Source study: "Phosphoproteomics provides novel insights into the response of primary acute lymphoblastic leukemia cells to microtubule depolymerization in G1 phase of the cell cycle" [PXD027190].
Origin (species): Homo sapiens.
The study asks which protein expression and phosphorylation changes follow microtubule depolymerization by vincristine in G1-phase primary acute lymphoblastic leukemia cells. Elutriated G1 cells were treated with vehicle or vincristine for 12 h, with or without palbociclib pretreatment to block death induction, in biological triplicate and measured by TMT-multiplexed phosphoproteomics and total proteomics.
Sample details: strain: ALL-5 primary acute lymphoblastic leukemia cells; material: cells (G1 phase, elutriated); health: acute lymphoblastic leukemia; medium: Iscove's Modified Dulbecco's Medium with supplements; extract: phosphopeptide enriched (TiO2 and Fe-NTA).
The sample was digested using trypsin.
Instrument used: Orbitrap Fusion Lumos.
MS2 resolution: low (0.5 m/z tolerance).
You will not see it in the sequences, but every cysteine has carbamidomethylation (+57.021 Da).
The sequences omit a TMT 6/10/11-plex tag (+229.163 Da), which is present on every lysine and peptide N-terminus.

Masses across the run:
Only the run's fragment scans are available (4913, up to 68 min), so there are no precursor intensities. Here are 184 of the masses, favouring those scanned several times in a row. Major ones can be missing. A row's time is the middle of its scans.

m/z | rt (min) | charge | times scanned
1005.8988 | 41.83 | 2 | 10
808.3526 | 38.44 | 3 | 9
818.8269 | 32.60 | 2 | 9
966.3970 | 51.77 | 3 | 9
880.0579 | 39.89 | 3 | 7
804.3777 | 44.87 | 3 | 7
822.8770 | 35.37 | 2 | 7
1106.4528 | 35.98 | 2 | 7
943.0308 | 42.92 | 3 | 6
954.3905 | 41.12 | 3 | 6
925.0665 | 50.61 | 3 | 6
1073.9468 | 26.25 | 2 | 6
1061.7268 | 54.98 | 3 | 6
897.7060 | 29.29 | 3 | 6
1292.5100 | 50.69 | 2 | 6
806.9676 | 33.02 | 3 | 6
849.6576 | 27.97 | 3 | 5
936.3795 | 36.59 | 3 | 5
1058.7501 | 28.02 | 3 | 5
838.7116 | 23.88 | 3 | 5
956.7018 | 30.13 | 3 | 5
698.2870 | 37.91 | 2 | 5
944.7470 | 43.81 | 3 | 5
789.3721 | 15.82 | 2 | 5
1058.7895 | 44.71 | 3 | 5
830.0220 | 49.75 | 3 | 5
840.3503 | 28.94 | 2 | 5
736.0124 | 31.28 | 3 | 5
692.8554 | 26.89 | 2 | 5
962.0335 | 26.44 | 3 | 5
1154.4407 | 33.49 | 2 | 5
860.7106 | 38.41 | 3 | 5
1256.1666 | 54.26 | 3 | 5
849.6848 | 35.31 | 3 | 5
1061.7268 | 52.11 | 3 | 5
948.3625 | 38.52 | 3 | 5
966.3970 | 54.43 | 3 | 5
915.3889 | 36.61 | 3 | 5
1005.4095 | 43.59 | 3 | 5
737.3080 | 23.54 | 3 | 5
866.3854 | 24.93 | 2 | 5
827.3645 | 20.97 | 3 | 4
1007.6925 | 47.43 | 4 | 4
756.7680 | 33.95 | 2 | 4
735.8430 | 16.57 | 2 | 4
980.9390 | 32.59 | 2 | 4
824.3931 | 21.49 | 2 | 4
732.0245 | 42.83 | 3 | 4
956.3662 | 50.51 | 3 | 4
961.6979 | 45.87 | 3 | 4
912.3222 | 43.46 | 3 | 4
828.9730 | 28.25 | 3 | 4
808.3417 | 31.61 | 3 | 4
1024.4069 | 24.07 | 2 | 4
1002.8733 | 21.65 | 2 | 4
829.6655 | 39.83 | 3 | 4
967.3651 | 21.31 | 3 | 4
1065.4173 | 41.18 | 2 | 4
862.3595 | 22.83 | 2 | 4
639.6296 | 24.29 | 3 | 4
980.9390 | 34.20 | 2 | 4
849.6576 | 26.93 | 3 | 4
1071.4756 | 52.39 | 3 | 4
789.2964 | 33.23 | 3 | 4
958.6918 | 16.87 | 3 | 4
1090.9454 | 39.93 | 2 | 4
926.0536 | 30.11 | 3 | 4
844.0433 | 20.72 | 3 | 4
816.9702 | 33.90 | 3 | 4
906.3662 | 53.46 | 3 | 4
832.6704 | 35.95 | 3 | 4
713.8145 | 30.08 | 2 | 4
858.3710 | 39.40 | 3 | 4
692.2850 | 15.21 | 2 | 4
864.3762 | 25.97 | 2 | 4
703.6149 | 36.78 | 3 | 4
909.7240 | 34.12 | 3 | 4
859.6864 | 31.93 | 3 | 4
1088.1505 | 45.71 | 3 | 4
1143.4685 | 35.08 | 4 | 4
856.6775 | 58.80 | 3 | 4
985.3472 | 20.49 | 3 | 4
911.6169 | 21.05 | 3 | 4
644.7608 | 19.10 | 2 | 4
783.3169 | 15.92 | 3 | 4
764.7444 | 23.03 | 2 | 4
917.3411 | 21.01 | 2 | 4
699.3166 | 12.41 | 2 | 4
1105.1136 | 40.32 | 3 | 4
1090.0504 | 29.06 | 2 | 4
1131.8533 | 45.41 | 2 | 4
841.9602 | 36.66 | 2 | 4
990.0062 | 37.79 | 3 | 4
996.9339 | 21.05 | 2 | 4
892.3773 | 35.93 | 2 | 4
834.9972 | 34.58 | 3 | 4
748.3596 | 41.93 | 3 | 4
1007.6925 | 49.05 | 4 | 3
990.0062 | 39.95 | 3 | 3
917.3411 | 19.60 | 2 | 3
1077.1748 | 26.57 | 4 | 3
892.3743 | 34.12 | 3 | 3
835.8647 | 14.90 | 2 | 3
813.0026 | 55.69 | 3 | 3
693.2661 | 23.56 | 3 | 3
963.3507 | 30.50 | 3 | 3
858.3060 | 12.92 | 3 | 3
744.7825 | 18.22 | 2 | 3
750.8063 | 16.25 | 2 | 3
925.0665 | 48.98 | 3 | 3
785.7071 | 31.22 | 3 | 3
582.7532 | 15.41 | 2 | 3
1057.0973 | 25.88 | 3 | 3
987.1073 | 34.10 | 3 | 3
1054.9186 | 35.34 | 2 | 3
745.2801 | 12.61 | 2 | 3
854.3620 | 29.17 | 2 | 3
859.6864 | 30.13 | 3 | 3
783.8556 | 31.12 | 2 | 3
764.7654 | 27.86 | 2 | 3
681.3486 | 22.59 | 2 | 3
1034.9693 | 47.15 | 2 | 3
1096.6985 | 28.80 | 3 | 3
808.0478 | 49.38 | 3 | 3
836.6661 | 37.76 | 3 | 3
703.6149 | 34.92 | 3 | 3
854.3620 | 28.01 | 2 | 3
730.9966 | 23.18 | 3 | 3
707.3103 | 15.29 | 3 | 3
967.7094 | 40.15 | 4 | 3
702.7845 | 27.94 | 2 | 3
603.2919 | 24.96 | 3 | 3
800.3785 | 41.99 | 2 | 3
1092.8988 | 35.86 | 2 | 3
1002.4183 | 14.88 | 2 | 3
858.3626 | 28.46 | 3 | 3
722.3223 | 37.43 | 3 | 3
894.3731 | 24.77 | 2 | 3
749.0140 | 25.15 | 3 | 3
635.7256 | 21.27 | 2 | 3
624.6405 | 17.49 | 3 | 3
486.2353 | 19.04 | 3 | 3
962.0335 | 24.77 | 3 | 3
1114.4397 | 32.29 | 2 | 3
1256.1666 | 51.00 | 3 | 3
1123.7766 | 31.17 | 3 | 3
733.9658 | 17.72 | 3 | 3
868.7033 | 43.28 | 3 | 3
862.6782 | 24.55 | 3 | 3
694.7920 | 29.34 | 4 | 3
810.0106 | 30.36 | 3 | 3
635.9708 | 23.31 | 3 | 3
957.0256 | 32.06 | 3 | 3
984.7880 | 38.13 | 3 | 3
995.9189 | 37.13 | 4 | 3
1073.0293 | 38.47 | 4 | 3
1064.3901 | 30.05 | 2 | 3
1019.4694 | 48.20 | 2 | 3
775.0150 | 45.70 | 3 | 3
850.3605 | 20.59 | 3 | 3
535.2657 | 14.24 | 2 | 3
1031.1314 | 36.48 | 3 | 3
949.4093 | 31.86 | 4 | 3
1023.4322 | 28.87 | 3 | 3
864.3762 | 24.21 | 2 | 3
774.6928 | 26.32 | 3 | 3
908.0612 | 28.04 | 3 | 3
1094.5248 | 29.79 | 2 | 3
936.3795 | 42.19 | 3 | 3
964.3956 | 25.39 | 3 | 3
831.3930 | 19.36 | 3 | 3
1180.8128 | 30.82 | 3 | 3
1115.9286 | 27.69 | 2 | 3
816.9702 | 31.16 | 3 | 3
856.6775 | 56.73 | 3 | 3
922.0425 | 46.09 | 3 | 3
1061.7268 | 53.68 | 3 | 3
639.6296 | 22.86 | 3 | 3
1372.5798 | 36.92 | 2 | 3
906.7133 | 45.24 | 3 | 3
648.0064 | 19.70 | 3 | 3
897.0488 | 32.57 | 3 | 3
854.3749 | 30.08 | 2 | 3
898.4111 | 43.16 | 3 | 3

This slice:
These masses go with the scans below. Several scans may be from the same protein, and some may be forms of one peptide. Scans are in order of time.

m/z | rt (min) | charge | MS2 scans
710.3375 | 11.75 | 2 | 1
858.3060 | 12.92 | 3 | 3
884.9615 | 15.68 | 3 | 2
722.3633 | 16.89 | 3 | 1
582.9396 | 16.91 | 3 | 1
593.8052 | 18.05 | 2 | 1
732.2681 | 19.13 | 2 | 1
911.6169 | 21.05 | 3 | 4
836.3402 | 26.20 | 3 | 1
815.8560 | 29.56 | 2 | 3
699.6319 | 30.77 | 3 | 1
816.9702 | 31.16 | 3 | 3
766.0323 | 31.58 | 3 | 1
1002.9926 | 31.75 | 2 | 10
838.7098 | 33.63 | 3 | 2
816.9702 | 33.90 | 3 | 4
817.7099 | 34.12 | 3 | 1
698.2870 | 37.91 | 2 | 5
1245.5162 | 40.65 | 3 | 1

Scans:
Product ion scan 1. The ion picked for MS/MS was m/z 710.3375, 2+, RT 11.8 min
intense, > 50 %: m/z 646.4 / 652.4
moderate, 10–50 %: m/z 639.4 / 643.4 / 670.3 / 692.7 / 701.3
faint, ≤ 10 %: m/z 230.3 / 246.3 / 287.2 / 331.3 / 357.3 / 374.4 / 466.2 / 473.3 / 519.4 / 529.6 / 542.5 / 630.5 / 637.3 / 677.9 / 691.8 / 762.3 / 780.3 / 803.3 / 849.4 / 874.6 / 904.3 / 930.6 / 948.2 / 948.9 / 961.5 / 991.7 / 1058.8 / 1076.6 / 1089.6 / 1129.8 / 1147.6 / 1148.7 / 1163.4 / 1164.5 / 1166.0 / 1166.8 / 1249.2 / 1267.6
Candidates:
- TSTSSSS(ph)VQAR (prob. 70%)
- TSTS(ph)SSSVQAR (prob. 10%)
- TSTSS(ph)SSVQAR (prob. 5%)
Assignments (top candidate): y(3) 374.4; y(4) 473.3; b(1) 331.3; b(3) 519.4; y(10)-H3PO4 991.7; b(7)-H3PO4 849.4; b(9)-H3PO4 1076.6; b(10)-H3PO4 1147.6; precursor-H2O^2+ 701.3; b(10)-H3PO4 iso1 1148.7

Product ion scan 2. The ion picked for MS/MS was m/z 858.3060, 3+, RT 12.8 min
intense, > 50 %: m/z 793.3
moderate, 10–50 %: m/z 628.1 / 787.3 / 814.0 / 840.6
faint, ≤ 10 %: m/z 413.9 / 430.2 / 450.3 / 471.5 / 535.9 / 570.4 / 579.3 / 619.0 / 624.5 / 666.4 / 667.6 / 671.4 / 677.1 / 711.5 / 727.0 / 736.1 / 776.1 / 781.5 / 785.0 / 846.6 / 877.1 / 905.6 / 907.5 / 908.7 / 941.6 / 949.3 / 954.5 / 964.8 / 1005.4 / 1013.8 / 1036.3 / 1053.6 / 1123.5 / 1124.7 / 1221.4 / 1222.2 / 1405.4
Candidates:
- AEGHSDDES(ph)DSEGS(ph)DSESTSR (prob. 95%)
Assignments: y(4) 450.3; y(6) 666.4; y(7) 781.5; y(9) 1005.4; y(11) 1221.4; b(4) 624.5; b(5) 711.5; b(6)^2+ 413.9; b(7) 941.6; b(7)^2+ 471.5; b(8)^2+ 535.9; b(10)^2+ 677.1; b(12)^2+ 785.0; y(9)-H3PO4 907.5; y(11)-H3PO4 1123.5; b(9)-H3PO4^2+ 570.4; b(10)-H3PO4^2+ 628.1; b(11)-H3PO4^2+ 671.4; b(12)-H3PO4^2+ 736.1; b(15)-H3PO4^2+ 905.6; b(17)-H3PO4^2+ 1013.8; y(11) iso1 1222.2

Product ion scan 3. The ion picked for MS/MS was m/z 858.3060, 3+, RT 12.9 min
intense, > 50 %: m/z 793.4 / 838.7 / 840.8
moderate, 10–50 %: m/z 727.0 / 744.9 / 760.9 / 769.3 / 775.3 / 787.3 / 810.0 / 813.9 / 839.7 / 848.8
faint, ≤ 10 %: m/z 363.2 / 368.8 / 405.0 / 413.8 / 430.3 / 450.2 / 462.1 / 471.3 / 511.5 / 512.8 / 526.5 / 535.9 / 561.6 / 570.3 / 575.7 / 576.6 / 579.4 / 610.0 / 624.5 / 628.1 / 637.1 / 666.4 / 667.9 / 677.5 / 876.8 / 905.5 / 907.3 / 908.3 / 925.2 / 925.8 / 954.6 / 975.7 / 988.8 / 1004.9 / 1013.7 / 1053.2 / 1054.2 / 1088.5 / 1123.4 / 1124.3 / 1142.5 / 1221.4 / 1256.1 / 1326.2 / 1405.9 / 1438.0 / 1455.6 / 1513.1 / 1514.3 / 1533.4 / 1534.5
Candidates:
- AEGHS(ph)DDES(ph)DSEGSDSESTSR (prob. 30%)
- AEGHS(ph)DDESDS(ph)EGSDSESTSR (prob. 30%)
- AEGHSDDES(ph)DS(ph)EGSDSESTSR (prob. 15%)
- AEGHS(ph)DDESDSEGS(ph)DSESTSR (prob. 5%)
Assignments (top candidate): y(3) 363.2; y(4) 450.2; y(5) 579.4; y(6) 666.4; y(9) 925.2; b(2) 430.3; b(7)^2+ 511.5; b(8)^2+ 575.7; b(15)^2+ 954.6; b(6)-H3PO4^2+ 405.0; b(7)-H3PO4^2+ 462.1; b(10)-H3PO4^2+ 667.9; b(15)-H3PO4^2+ 905.5; b(17)-H3PO4^2+ 1013.7

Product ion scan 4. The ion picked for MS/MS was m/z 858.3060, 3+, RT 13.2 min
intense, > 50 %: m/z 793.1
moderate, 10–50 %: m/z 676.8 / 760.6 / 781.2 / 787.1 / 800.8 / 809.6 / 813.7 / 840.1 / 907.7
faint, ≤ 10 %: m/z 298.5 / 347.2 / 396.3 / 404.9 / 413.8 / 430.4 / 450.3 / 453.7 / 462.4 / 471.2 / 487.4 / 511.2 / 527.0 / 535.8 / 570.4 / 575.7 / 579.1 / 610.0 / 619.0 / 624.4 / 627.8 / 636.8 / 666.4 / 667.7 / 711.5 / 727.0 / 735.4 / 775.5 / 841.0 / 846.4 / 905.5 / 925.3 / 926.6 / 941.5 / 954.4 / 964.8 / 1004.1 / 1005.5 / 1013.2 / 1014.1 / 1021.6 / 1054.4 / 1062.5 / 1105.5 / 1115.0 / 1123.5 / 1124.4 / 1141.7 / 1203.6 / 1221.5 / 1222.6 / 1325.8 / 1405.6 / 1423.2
The same precursor as scan 2 and at about the same time. A modification may sit on another residue here, which would move the fragments between the two sites. Recurring here: scan 2's b(4), b(10)^2+, y(4), y(6), y(7) and y(11).
Candidates:
- AEGHS(ph)DDESDS(ph)EGSDSESTSR (prob. 75%)
- AEGHS(ph)DDES(ph)DSEGSDSESTSR (prob. 10%)
- AEGHS(ph)DDESDSEGS(ph)DSESTSR (prob. 10%)
Assignments (top candidate): y(4) 450.3; y(5) 579.1; y(6) 666.4; y(7) 781.2; y(9) 925.3; y(10) 1054.4; y(11) 1221.5; b(2) 430.4; b(4) 624.4; b(6)^2+ 453.7; b(7)^2+ 511.2; b(8)^2+ 575.7; b(10)^2+ 676.8; b(11)^2+ 760.6; b(15)^2+ 954.4; y(11)-H3PO4 1123.5; y(17)-H3PO4^2+ 926.6; b(5)-H3PO4^2+ 347.2; b(6)-H3PO4^2+ 404.9; b(7)-H3PO4^2+ 462.4; b(8)-H3PO4^2+ 527.0; b(9)-H3PO4^2+ 570.4; b(10)-H3PO4^2+ 627.8; b(11)-H3PO4^2+ 711.5; b(15)-H3PO4^2+ 905.5; b(17)-H3PO4^2+ 1013.2; y(11)-H3PO4 iso1 1124.4; y(11) iso1 1222.6

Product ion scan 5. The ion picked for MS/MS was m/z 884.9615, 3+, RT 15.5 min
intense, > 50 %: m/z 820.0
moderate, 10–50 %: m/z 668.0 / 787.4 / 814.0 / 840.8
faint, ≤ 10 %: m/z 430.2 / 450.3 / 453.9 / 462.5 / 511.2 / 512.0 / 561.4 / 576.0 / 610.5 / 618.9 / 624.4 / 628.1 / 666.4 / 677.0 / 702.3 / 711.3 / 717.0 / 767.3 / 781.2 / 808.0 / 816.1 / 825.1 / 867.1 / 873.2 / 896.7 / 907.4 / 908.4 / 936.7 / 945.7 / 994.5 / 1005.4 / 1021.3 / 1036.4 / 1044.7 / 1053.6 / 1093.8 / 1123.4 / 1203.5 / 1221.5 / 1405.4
Relative to scan 2, this peptide measures about 79.97 Da heavier. The peaks in common include that scan's y(4), y(6), y(7), y(9) and y(11). Shifted by that mass, divided by the ion's charge: that scan's b(7)^2+ to 511.2, b(8)^2+ to 576.0.
Candidates:
- AEGHS(ph)DDES(ph)DSEGS(ph)DSESTSR (prob. 75%)
- AEGHS(ph)DDESDS(ph)EGS(ph)DSESTSR (prob. 15%)
Assignments (top candidate): y(4) 450.3; y(6) 666.4; y(7) 781.2; y(9) 1005.4; y(11) 1221.5; b(7)^2+ 511.2; b(8)^2+ 576.0; y(9)-H3PO4 907.4; b(7)-H3PO4^2+ 462.5; b(9)-H3PO4^2+ 610.5; b(10)-H3PO4^2+ 668.0; b(15)-H3PO4^2+ 945.7; y(9)-H3PO4 iso1 908.4

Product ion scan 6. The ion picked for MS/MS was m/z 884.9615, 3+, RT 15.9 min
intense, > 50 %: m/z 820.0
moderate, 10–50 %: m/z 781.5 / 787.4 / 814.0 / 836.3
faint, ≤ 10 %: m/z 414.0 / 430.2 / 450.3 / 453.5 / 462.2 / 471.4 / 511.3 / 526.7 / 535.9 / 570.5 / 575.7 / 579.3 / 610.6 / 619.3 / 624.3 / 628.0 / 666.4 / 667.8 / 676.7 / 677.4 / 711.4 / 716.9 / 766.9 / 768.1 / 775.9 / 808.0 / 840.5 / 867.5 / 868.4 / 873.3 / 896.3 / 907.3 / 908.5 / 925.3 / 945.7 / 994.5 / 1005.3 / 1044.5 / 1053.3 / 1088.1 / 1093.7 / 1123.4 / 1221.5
Candidates: unknown

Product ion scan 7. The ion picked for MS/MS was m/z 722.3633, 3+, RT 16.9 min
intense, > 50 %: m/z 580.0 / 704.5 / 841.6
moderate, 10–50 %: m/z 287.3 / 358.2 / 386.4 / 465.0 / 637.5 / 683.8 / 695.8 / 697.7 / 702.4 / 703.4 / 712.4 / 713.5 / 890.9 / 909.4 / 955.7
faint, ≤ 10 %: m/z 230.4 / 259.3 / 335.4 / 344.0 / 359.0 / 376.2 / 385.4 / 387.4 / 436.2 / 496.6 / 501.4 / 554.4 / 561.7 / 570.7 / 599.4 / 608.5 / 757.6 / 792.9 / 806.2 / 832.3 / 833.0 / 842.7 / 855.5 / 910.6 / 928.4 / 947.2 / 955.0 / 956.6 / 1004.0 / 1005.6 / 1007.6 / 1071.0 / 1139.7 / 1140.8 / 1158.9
Candidates:
- GVPAGNS(ph)DTEGGQPGRK (prob. 98%)
Assignments: y(1) 376.2; y(4)^2+ 344.0; y(7) 928.4; y(7)^2+ 465.0; y(9)^2+ 580.0; y(10)^2+ 637.5; y(13)^2+ 806.2; b(1) 287.3; b(2) 386.4; b(4) 554.4; b(8) 1007.6; y(13)-H3PO4^2+ 757.6; y(14)-H3PO4^2+ 792.9; y(14)-H2O^2+ 833.0; b(8)-H3PO4 909.4; b(10)-H3PO4 1139.7; a(1) 259.3; a(2) or y(1)-H2O 358.2; y(15)-H3PO4^2+ or y(14)^2+ 841.6; y(15)^2+ or y(16)-H3PO4^2+ 890.9; b(2) iso1 387.4; b(10)-H3PO4 iso1 1140.8

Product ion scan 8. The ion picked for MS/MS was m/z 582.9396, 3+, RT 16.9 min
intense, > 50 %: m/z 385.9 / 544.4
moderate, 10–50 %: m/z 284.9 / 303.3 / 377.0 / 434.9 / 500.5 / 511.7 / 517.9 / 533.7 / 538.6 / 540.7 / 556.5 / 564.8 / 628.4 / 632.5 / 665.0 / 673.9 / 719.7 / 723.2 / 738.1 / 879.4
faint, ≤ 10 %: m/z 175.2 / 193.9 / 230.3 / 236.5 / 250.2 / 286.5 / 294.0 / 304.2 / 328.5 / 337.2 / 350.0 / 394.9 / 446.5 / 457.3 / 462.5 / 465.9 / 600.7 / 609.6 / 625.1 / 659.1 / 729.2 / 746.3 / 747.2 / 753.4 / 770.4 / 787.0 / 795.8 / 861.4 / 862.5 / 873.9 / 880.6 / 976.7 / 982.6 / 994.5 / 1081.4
Candidates:
- RLS(ph)SDCSVTQER (prob. 90%)
- RLSS(ph)DCSVTQER (prob. 10%)
Assignments (top candidate): y(1) 175.2; y(4) 533.7; y(5) 632.5; y(6) 719.7; y(7) 879.4; y(8) 994.5; y(9) 1081.4; y(10)^2+ 625.1; b(1)^2+ 193.9; b(4) 753.4; b(5)^2+ 434.9; b(11)^2+ 787.0; y(7)-NH3 862.5; b(3)-H3PO4^2+ 284.9; b(4)-H3PO4^2+ 328.5; b(5)-H3PO4 770.4; b(5)-H3PO4^2+ 385.9; b(6)-H3PO4^2+ 465.9; b(9)-H3PO4^2+ 609.6; b(11)-H3PO4^2+ 738.1; y(7) iso1 880.6

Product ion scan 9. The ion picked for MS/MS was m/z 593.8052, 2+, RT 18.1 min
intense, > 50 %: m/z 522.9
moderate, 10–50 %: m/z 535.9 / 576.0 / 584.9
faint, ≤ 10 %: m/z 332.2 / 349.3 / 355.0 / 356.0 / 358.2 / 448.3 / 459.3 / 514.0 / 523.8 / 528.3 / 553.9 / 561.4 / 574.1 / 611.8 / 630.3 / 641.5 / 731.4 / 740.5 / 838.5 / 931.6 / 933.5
Candidates:
- QTS(ph)LVSSR (prob. 98%)
Assignments: y(3) 349.3; y(5) 561.4; b(1) 358.2; b(2) 459.3; b(5) 838.5; y(3)-NH3 332.2; y(6)-H3PO4 630.3; y(7)-H3PO4 731.4; b(3)-H3PO4 528.3; b(4)-H3PO4 641.5; b(5)-H3PO4 740.5; precursor-H2O^2+ 584.9

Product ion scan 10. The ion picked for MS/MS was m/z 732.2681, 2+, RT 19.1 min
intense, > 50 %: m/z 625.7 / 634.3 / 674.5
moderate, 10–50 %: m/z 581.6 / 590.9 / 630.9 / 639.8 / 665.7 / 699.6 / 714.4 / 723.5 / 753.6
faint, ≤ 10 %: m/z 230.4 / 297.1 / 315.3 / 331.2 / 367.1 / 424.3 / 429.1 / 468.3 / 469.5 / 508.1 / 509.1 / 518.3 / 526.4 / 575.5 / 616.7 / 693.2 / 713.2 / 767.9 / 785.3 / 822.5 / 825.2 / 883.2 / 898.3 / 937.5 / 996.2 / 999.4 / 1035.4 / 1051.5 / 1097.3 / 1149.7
Candidates:
- HTLGDS(ph)DNES(ph) (prob. 99%)
Assignments: y(3) 429.1; y(7) 883.2; b(1) 367.1; b(2) 468.3; b(3) 581.6; b(5) 753.6; b(7) 1035.4; b(8) 1149.7; b(8)^2+ 575.5; b(9)^2+ 639.8; y(3)-H3PO4 331.2; y(5)-H2O 693.2; y(7)-H3PO4 785.3; y(8)-H3PO4 898.3; y(9)-H3PO4 999.4; b(6)-H3PO4 822.5; b(7)-H3PO4 937.5; b(8)-H3PO4 1051.5; b(9)-H3PO4^2+ 590.9; b(9)-H2O^2+ 630.9; precursor-H2O^2+ 723.5

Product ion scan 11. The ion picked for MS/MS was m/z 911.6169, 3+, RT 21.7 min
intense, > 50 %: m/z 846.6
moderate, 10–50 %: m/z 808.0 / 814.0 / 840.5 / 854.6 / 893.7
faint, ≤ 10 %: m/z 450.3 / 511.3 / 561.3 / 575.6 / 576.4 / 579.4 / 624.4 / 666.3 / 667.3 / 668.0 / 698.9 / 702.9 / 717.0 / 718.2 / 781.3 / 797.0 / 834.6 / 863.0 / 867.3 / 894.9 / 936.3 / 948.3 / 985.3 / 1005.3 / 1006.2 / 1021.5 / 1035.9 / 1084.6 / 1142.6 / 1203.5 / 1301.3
Against scan 2, this peptide measures about 159.93 Da heavier. Recurring here: scan 2's y(4), y(6), y(7) and y(9).
Candidates:
- AEGHS(ph)DDES(ph)DS(ph)EGS(ph)DSESTSR (prob. 95%)
Assignments: y(4) 450.3; y(6) 666.3; y(7) 781.3; y(9) 1005.3; b(7)^2+ 511.3; b(8)^2+ 575.6; b(10)^2+ 717.0; b(13)^2+ 893.7; y(11)-H3PO4 1203.5; y(14)-H3PO4^2+ 808.0; b(10)-H3PO4^2+ 668.0; y(6) iso1 667.3

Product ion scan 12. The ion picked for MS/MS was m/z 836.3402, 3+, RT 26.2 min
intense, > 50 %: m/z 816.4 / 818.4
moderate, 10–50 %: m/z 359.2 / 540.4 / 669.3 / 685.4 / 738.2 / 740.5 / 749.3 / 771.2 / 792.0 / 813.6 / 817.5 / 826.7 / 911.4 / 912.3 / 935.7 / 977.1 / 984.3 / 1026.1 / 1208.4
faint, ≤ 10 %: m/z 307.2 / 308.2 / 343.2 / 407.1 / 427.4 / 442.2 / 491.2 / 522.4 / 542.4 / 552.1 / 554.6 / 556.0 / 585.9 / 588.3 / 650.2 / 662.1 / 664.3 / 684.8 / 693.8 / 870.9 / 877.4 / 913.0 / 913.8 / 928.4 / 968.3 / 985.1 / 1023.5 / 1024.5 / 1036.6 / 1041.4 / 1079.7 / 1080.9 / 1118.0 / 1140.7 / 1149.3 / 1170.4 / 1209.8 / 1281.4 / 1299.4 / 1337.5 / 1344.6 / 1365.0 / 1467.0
Candidates:
- LSEGS(ph)QPAEEEEDQET(ph)PSR (prob. 55%)
- LS(ph)EGSQPAEEEEDQET(ph)PSR (prob. 35%)
- LSEGS(ph)QPAEEEEDQETPS(ph)R (prob. 5%)
Assignments (top candidate): y(3) 359.2; y(7) 912.3; y(8) 1041.4; y(9) 1170.4; y(9)^2+ 585.9; y(10) 1299.4; y(10)^2+ 650.2; b(1) 343.2; b(6) 911.4; b(9) 1208.4; b(10) 1337.5; b(15)^2+ 984.3; y(4)-H3PO4 442.2; y(8)-H2O 1023.5; b(6)-H3PO4 813.6; b(9)-H3PO4^2+ 556.0; b(11)-H3PO4^2+ 684.8; b(12)-H3PO4^2+ 749.3; b(14)-H3PO4^2+ 870.9; b(15)-H3PO4^2+ 935.7; b(16)-H3PO4^2+ 1026.1; b(18)-H3PO4^2+ 1118.0; y(4) or b(8)^2+ 540.4; y(5) or b(10)^2+ 669.3

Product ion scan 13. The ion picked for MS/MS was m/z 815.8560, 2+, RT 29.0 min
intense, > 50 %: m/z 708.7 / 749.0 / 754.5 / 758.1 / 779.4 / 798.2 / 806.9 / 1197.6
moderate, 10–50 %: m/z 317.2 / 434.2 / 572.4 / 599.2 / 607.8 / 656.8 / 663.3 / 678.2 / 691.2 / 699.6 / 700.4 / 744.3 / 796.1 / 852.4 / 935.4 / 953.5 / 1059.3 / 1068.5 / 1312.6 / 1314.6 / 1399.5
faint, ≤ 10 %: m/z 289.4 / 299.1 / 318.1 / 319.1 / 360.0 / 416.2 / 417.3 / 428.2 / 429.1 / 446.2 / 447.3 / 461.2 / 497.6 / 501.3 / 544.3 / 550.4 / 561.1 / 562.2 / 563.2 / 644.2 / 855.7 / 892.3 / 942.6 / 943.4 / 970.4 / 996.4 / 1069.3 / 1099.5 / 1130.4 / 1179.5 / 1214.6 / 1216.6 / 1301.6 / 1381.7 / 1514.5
Candidates:
- SPSAS(ph)ITDEDSNV (prob. 99%)
Assignments: y(3) 319.1; y(4) 434.2; y(5) 563.2; y(6) 678.2; y(7) 779.4; y(8) 892.3; y(9) 1059.3; y(10) 1130.4; y(12) 1314.6; b(1) 317.2; b(3) 501.3; b(4) 572.4; b(6) 852.4; b(7) 953.5; b(8) 1068.5; b(9) 1197.6; b(10) 1312.6; b(11) 1399.5; y(4)-H2O 416.2; y(12)-H3PO4 1216.6; b(6)-H3PO4 754.5; b(7)-H3PO4 855.7; b(7)-H2O 935.4; b(8)-H3PO4 970.4; b(9)-H3PO4 1099.5; b(9)-H2O 1179.5; b(10)-H3PO4 1214.6; b(11)-H3PO4 1301.6; b(11)-H2O 1381.7; a(1) 289.4; a(4) 544.3; precursor-H2O^2+ 806.9; b(8) iso1 1069.3

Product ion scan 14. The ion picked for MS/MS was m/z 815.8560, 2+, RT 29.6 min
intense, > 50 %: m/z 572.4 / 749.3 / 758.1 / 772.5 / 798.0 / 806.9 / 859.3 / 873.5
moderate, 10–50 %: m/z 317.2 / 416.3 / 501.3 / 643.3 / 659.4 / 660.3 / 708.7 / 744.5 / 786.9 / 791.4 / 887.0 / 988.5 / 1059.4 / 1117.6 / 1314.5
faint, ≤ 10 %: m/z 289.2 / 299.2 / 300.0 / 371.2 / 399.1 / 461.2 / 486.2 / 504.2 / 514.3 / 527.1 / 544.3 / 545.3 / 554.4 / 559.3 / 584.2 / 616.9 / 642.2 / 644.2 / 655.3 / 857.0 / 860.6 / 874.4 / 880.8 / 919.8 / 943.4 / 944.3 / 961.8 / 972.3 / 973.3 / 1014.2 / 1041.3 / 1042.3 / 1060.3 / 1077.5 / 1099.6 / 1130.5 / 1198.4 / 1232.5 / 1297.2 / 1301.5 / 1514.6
The same precursor as scan 13. A modification may sit on another residue here, which would move the fragments between the two sites. Recurring here: scan 13's b(1), b(3), b(4), y(9), y(10) and y(12).
Candidates:
- SPSASITDEDS(ph)NV (prob. 99%)
Assignments: y(3) 399.1; y(4) 514.3; y(5) 643.3; y(6) 758.1; y(7) 859.3; y(8) 972.3; y(9) 1059.4; y(10) 1130.5; y(12) 1314.5; b(1) 317.2; b(3) 501.3; b(4) 572.4; b(5) 659.4; b(6) 772.5; b(7) 873.5; b(8) 988.5; b(9) 1117.6; b(10) 1232.5; y(4)-H3PO4 416.3; y(5)-H3PO4 545.3; b(4)-H2O 554.4; b(9)-H2O 1099.6; b(11)-H3PO4 1301.5; a(1) 289.2; precursor-H2O^2+ 806.9; y(5) iso1 644.2; y(8) iso1 973.3; y(9) iso1 1060.3

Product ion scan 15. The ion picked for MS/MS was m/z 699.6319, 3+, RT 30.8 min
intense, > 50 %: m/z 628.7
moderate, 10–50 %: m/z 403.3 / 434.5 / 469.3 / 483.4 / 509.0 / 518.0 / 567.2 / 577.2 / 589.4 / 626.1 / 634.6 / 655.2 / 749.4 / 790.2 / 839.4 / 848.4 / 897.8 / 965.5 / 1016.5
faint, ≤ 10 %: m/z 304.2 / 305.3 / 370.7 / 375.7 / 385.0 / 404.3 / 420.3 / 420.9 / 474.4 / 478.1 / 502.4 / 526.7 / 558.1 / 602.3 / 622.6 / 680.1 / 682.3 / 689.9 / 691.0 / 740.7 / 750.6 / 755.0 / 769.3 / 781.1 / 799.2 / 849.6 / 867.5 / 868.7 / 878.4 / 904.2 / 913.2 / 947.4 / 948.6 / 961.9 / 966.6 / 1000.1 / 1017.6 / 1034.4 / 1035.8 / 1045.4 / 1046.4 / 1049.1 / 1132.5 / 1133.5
Candidates:
- DGSIS(ph)PVSS(ph)ECSVVER (prob. 75%)
- DGS(ph)ISPVSS(ph)ECSVVER (prob. 10%)
Assignments (top candidate): y(2) 304.2; y(3) 403.3; y(4) 502.4; y(5) 589.4; y(6) 749.4; y(7) 878.4; y(8) 1045.4; y(9) 1132.5; b(4) 602.3; b(5) 769.3; b(7) 965.5; b(7)^2+ 483.4; b(8)^2+ 526.7; b(11)^2+ 755.0; b(14)^2+ 897.8; y(8)-H3PO4 947.4; y(8)-H3PO4^2+ 474.4; b(7)-H3PO4 867.5; b(10)-H3PO4^2+ 626.1; b(8)-H2O^2+ or y(9)-H3PO4^2+ 518.0; y(9)^2+ or y(10)-H3PO4^2+ 567.2; y(3) iso1 404.3; b(7) iso1 966.6; y(8) iso1 1046.4

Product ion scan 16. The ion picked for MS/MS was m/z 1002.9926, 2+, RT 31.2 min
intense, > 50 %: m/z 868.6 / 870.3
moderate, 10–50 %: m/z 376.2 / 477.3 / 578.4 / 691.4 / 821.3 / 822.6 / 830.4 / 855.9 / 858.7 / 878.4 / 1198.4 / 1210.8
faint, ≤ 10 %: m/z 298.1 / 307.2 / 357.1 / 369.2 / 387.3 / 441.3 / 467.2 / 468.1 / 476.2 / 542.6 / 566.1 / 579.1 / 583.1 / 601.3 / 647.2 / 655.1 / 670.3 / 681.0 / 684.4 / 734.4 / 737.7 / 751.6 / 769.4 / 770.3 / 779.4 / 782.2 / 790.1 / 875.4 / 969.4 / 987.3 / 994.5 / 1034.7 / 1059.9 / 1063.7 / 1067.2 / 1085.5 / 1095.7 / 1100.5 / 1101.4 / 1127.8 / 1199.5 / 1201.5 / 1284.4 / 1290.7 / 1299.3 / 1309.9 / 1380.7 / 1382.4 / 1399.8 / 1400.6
Candidates: none found

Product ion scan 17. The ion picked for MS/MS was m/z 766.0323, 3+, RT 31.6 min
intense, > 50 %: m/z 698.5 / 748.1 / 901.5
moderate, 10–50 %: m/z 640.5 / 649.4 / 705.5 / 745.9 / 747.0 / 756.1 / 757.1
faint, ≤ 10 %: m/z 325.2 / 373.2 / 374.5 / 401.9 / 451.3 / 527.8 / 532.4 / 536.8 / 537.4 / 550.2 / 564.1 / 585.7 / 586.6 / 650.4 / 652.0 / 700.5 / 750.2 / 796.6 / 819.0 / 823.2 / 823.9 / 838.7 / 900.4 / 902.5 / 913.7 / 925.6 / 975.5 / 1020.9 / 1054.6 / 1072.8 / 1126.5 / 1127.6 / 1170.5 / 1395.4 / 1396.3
Candidates:
- SSSTLPVPQPS(ph)SAPPT(ph)PTR (prob. 50%)
- SSSTLPVPQPSS(ph)APPT(ph)PTR (prob. 45%)
Assignments (top candidate): y(10) 1170.5; y(10)^2+ 585.7; y(12)^2+ 698.5; y(14)^2+ 796.6; b(5) 705.5; b(7) 901.5; b(7)^2+ 451.3; b(9) 1126.5; b(9)^2+ 564.1; y(9)-H3PO4 975.5; y(10)-H3PO4^2+ 536.8; y(12)-H3PO4^2+ 649.4; y(13)^2+ or y(6) 748.1; b(7) iso1 902.5; b(9) iso1 1127.6

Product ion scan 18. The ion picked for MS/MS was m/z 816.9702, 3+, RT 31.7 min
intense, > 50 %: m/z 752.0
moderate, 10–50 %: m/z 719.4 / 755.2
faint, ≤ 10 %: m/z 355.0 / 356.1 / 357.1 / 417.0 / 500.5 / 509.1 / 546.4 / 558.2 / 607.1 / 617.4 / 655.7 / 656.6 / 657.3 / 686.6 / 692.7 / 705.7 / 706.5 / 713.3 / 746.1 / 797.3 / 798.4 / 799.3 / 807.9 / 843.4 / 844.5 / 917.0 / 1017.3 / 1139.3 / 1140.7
Candidates:
- GRGPPS(ph)S(ph)S(ph)DS(ph)EPEAELER (prob. 80%)
Assignments: y(3) 417.0; y(6) 746.1; y(9) 1139.3; b(9)^2+ 655.7; b(9)-H3PO4^2+ 607.1; b(11)-H3PO4^2+ 755.2

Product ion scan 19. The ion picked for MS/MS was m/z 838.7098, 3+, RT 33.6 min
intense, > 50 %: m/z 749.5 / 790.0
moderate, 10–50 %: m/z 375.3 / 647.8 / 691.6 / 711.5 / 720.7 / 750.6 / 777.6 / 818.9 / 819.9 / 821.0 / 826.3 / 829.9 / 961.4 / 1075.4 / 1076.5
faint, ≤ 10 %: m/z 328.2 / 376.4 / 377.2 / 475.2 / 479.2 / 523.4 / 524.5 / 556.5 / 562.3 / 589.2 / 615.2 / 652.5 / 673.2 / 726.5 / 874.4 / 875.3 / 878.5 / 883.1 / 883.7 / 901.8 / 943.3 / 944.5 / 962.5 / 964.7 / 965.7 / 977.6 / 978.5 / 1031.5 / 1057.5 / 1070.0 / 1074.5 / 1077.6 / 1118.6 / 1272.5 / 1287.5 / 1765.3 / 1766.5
Candidates:
- SQS(ph)TTFNPDDM(ox)SEPEFK (prob. 60%)
- S(ph)QSTTFNPDDM(ox)SEPEFK (prob. 30%)
- SQST(ph)TFNPDDM(ox)SEPEFK (prob. 5%)
Assignments (top candidate): y(2) 523.4; y(3) 652.5; y(4) 749.5; y(4)^2+ 375.3; y(5) 878.5; y(6) 965.7; y(10)^2+ 720.7; y(11)^2+ 777.6; y(13)^2+ 901.8; b(6) 961.4; b(7) 1075.4; b(9) 1287.5; b(12)^2+ 818.9; b(13)^2+ 883.7; b(16)^2+ 1070.0; y(10)-H2O^2+ 711.5; b(4)-H3PO4 615.2; b(7)-H3PO4 977.6; b(8)-H3PO4 1074.5; b(11)-H3PO4^2+ 726.5; b(13)-H2O^2+ 874.4; b(14)-H3PO4^2+ 883.1; y(2) iso1 524.5; y(4) iso1 750.6; b(6) iso1 962.5; b(7)-H3PO4 iso1 978.5; b(7) iso1 1076.5

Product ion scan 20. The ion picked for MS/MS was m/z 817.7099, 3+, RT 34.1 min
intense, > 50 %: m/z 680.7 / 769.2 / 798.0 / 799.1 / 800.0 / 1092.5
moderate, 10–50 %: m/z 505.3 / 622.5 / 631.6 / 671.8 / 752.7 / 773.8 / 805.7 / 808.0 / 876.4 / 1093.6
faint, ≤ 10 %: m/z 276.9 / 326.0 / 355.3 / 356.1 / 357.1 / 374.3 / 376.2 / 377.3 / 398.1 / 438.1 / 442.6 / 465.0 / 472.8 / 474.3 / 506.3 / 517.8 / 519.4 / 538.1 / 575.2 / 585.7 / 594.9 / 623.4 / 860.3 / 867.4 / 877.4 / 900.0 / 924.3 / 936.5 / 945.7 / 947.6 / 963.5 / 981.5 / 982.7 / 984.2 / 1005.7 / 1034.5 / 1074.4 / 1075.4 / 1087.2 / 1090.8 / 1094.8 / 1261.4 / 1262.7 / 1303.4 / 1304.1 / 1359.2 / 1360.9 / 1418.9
Candidates:
- IAFDAESEPNNSSGS(ph)MEK (prob. 90%)
- IAFDAESEPNNSS(ph)GSMEK (prob. 5%)
Assignments (top candidate): y(1) 376.2; y(2) 505.3; y(5) 860.3; y(7) 1034.5; y(7)^2+ 517.8; y(10)^2+ 680.7; y(15)^2+ 945.7; b(6) 876.4; b(7) 963.5; b(8) 1092.5; b(12)^2+ 752.7; y(7)-H3PO4 936.5; b(8)-H2O 1074.4; y(9)^2+ or y(10)-H3PO4^2+ 631.6; y(10)-NH3^2+ or y(10)-H2O^2+ 671.8; y(1) iso1 377.3; y(2) iso1 506.3; b(6) iso1 877.4; b(8)-H2O iso1 1075.4; b(8) iso1 1093.6

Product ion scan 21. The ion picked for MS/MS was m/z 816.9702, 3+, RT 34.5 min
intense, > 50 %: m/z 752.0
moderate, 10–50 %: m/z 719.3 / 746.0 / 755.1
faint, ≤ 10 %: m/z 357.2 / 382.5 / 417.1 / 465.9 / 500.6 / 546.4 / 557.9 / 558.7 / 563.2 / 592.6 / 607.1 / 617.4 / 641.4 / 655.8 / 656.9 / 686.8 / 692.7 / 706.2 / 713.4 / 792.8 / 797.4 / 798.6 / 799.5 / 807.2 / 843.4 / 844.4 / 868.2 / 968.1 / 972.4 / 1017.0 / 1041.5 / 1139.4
Candidates:
- GRGPPS(ph)S(ph)S(ph)DS(ph)EPEAELER (prob. 90%)
Assignments: y(3) 417.1; y(5) 617.4; y(9) 1139.4; b(9)^2+ 655.8; y(9)-H3PO4 1041.5; y(12)-H3PO4^2+ 746.0; b(9)-H3PO4^2+ 607.1; b(11)-H3PO4^2+ 755.1

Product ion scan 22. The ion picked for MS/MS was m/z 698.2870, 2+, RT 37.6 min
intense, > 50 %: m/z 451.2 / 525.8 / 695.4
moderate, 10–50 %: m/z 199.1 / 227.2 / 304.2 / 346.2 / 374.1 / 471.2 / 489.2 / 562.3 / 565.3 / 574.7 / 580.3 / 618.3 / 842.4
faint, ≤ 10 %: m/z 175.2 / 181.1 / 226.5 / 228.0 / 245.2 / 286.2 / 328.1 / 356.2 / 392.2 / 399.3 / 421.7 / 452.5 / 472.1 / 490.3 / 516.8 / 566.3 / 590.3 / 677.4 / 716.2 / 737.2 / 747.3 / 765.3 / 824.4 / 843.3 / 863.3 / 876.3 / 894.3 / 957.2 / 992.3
Candidates: unidentified

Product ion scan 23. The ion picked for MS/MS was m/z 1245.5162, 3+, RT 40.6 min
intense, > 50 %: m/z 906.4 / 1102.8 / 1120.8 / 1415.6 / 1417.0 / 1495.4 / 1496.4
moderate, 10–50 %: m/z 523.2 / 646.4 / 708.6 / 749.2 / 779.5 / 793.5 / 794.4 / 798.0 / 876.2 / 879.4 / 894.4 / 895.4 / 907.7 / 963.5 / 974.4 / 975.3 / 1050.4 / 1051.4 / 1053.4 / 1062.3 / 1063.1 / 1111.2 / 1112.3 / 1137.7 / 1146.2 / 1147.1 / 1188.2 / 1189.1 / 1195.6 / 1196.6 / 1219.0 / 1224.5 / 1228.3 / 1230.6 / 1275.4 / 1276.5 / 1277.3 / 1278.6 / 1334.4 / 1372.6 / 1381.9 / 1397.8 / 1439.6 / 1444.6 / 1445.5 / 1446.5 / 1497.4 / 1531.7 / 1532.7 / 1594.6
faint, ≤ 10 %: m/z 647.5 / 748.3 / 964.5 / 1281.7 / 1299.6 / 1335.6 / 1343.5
Candidates:
- ATEDFLGSSSGYSSEDDYVGYS(ph)DVDQQSSSSR (prob. 50%)
- ATEDFLGSSSGYSS(ph)EDDYVGYSDVDQQSSSSR (prob. 15%)
- ATEDFLGSSSGYSSEDDYVGYSDVDQQS(ph)SSSR (prob. 10%)
- ATEDFLGSSSGYSSEDDYVGYSDVDQQSS(ph)SSR (prob. 5%)
Assignments (top candidate): y(5) 523.2; y(8) 894.4; y(11) 1275.4; y(13) 1495.4; y(13)^2+ 748.3; y(14) 1594.6; y(14)^2+ 798.0; y(15)^2+ 879.4; y(19)^2+ 1102.8; y(20)^2+ 1146.2; y(23)^2+ 1299.6; y(24)^2+ 1343.5; b(4) 646.4; b(5) 793.5; b(6) 906.4; b(7) 963.5; b(8) 1050.4; b(10) 1224.5; b(11) 1281.7; b(12) 1444.6; b(13) 1531.7; b(19)^2+ 1120.8; b(21)^2+ 1230.6; y(19)-H3PO4^2+ 1053.4; y(8) iso1 895.4; b(7) iso1 964.5; y(11) iso1 1276.5; b(12) iso1 1445.5; y(13) iso1 1496.4; b(13) iso1 1532.7

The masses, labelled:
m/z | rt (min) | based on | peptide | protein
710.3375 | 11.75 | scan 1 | TSTSSSS(ph)VQAR (site uncertain) | ACIN1
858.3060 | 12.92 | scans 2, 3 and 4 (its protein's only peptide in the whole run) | AEGHSDDES(ph)DSEGS(ph)DSESTSR | STK26 (rests on one peptide)
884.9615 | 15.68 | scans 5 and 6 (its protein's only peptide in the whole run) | AEGHS(ph)DDES(ph)DSEGS(ph)DSESTSR (site uncertain) | STK26 (rests on one peptide)
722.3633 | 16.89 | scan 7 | GVPAGNS(ph)DTEGGQPGRK | ACIN1
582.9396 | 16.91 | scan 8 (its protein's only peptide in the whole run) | RLS(ph)SDCSVTQER (site uncertain) | NEK4 (rests on one peptide)
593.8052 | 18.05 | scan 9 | QTS(ph)LVSSR | SNW1
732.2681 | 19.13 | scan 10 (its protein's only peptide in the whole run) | HTLGDS(ph)DNES(ph) | FTH1 (rests on one peptide)
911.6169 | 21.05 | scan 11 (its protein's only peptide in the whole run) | AEGHS(ph)DDES(ph)DS(ph)EGS(ph)DSESTSR | STK26 (rests on one peptide)
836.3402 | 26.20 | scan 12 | LSEGS(ph)QPAEEEEDQET(ph)PSR (site uncertain) | ACIN1
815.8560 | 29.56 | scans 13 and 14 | SPSASITDEDS(ph)NV | PPFIBP1
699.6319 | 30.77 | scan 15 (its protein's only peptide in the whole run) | DGSIS(ph)PVSS(ph)ECSVVER (site uncertain) | ZBTB44 (rests on one peptide)
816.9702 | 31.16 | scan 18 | GRGPPS(ph)S(ph)S(ph)DS(ph)EPEAELER (uncertain) | HDGFL2, if the peptide is right
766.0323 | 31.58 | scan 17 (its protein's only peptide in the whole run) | SSSTLPVPQPS(ph)SAPPT(ph)PTR (site uncertain) | RBL2 (rests on one peptide)
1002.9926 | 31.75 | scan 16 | unknown | -
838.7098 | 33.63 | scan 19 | SQS(ph)TTFNPDDM(ox)SEPEFK (site uncertain) | PPFIBP1
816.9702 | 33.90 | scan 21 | GRGPPS(ph)S(ph)S(ph)DS(ph)EPEAELER | HDGFL2
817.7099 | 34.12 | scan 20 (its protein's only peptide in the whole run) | IAFDAESEPNNSSGS(ph)MEK (site uncertain) | ELMO1 (rests on one peptide)
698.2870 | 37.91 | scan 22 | unknown | -
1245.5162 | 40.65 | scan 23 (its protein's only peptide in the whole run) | ATEDFLGSSSGYSSEDDYVGYS(ph)DVDQQSSSSR (site uncertain) | SUN2 (rests on one peptide)

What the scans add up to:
- Scans 1, 7 and 12: 3 peptides of Apoptotic chromatin condensation inducer in the nucleus (ACIN1, Q9UKV3). These scans cover residues 239-257, 697-707 and 832-848 of its 1341 residues.
- Scans 13, 14 and 19: 2 peptides of Liprin-beta-1 (PPFIBP1, Q86W92). These scans cover residues 599-615 and 999-1011 of its 1011 residues.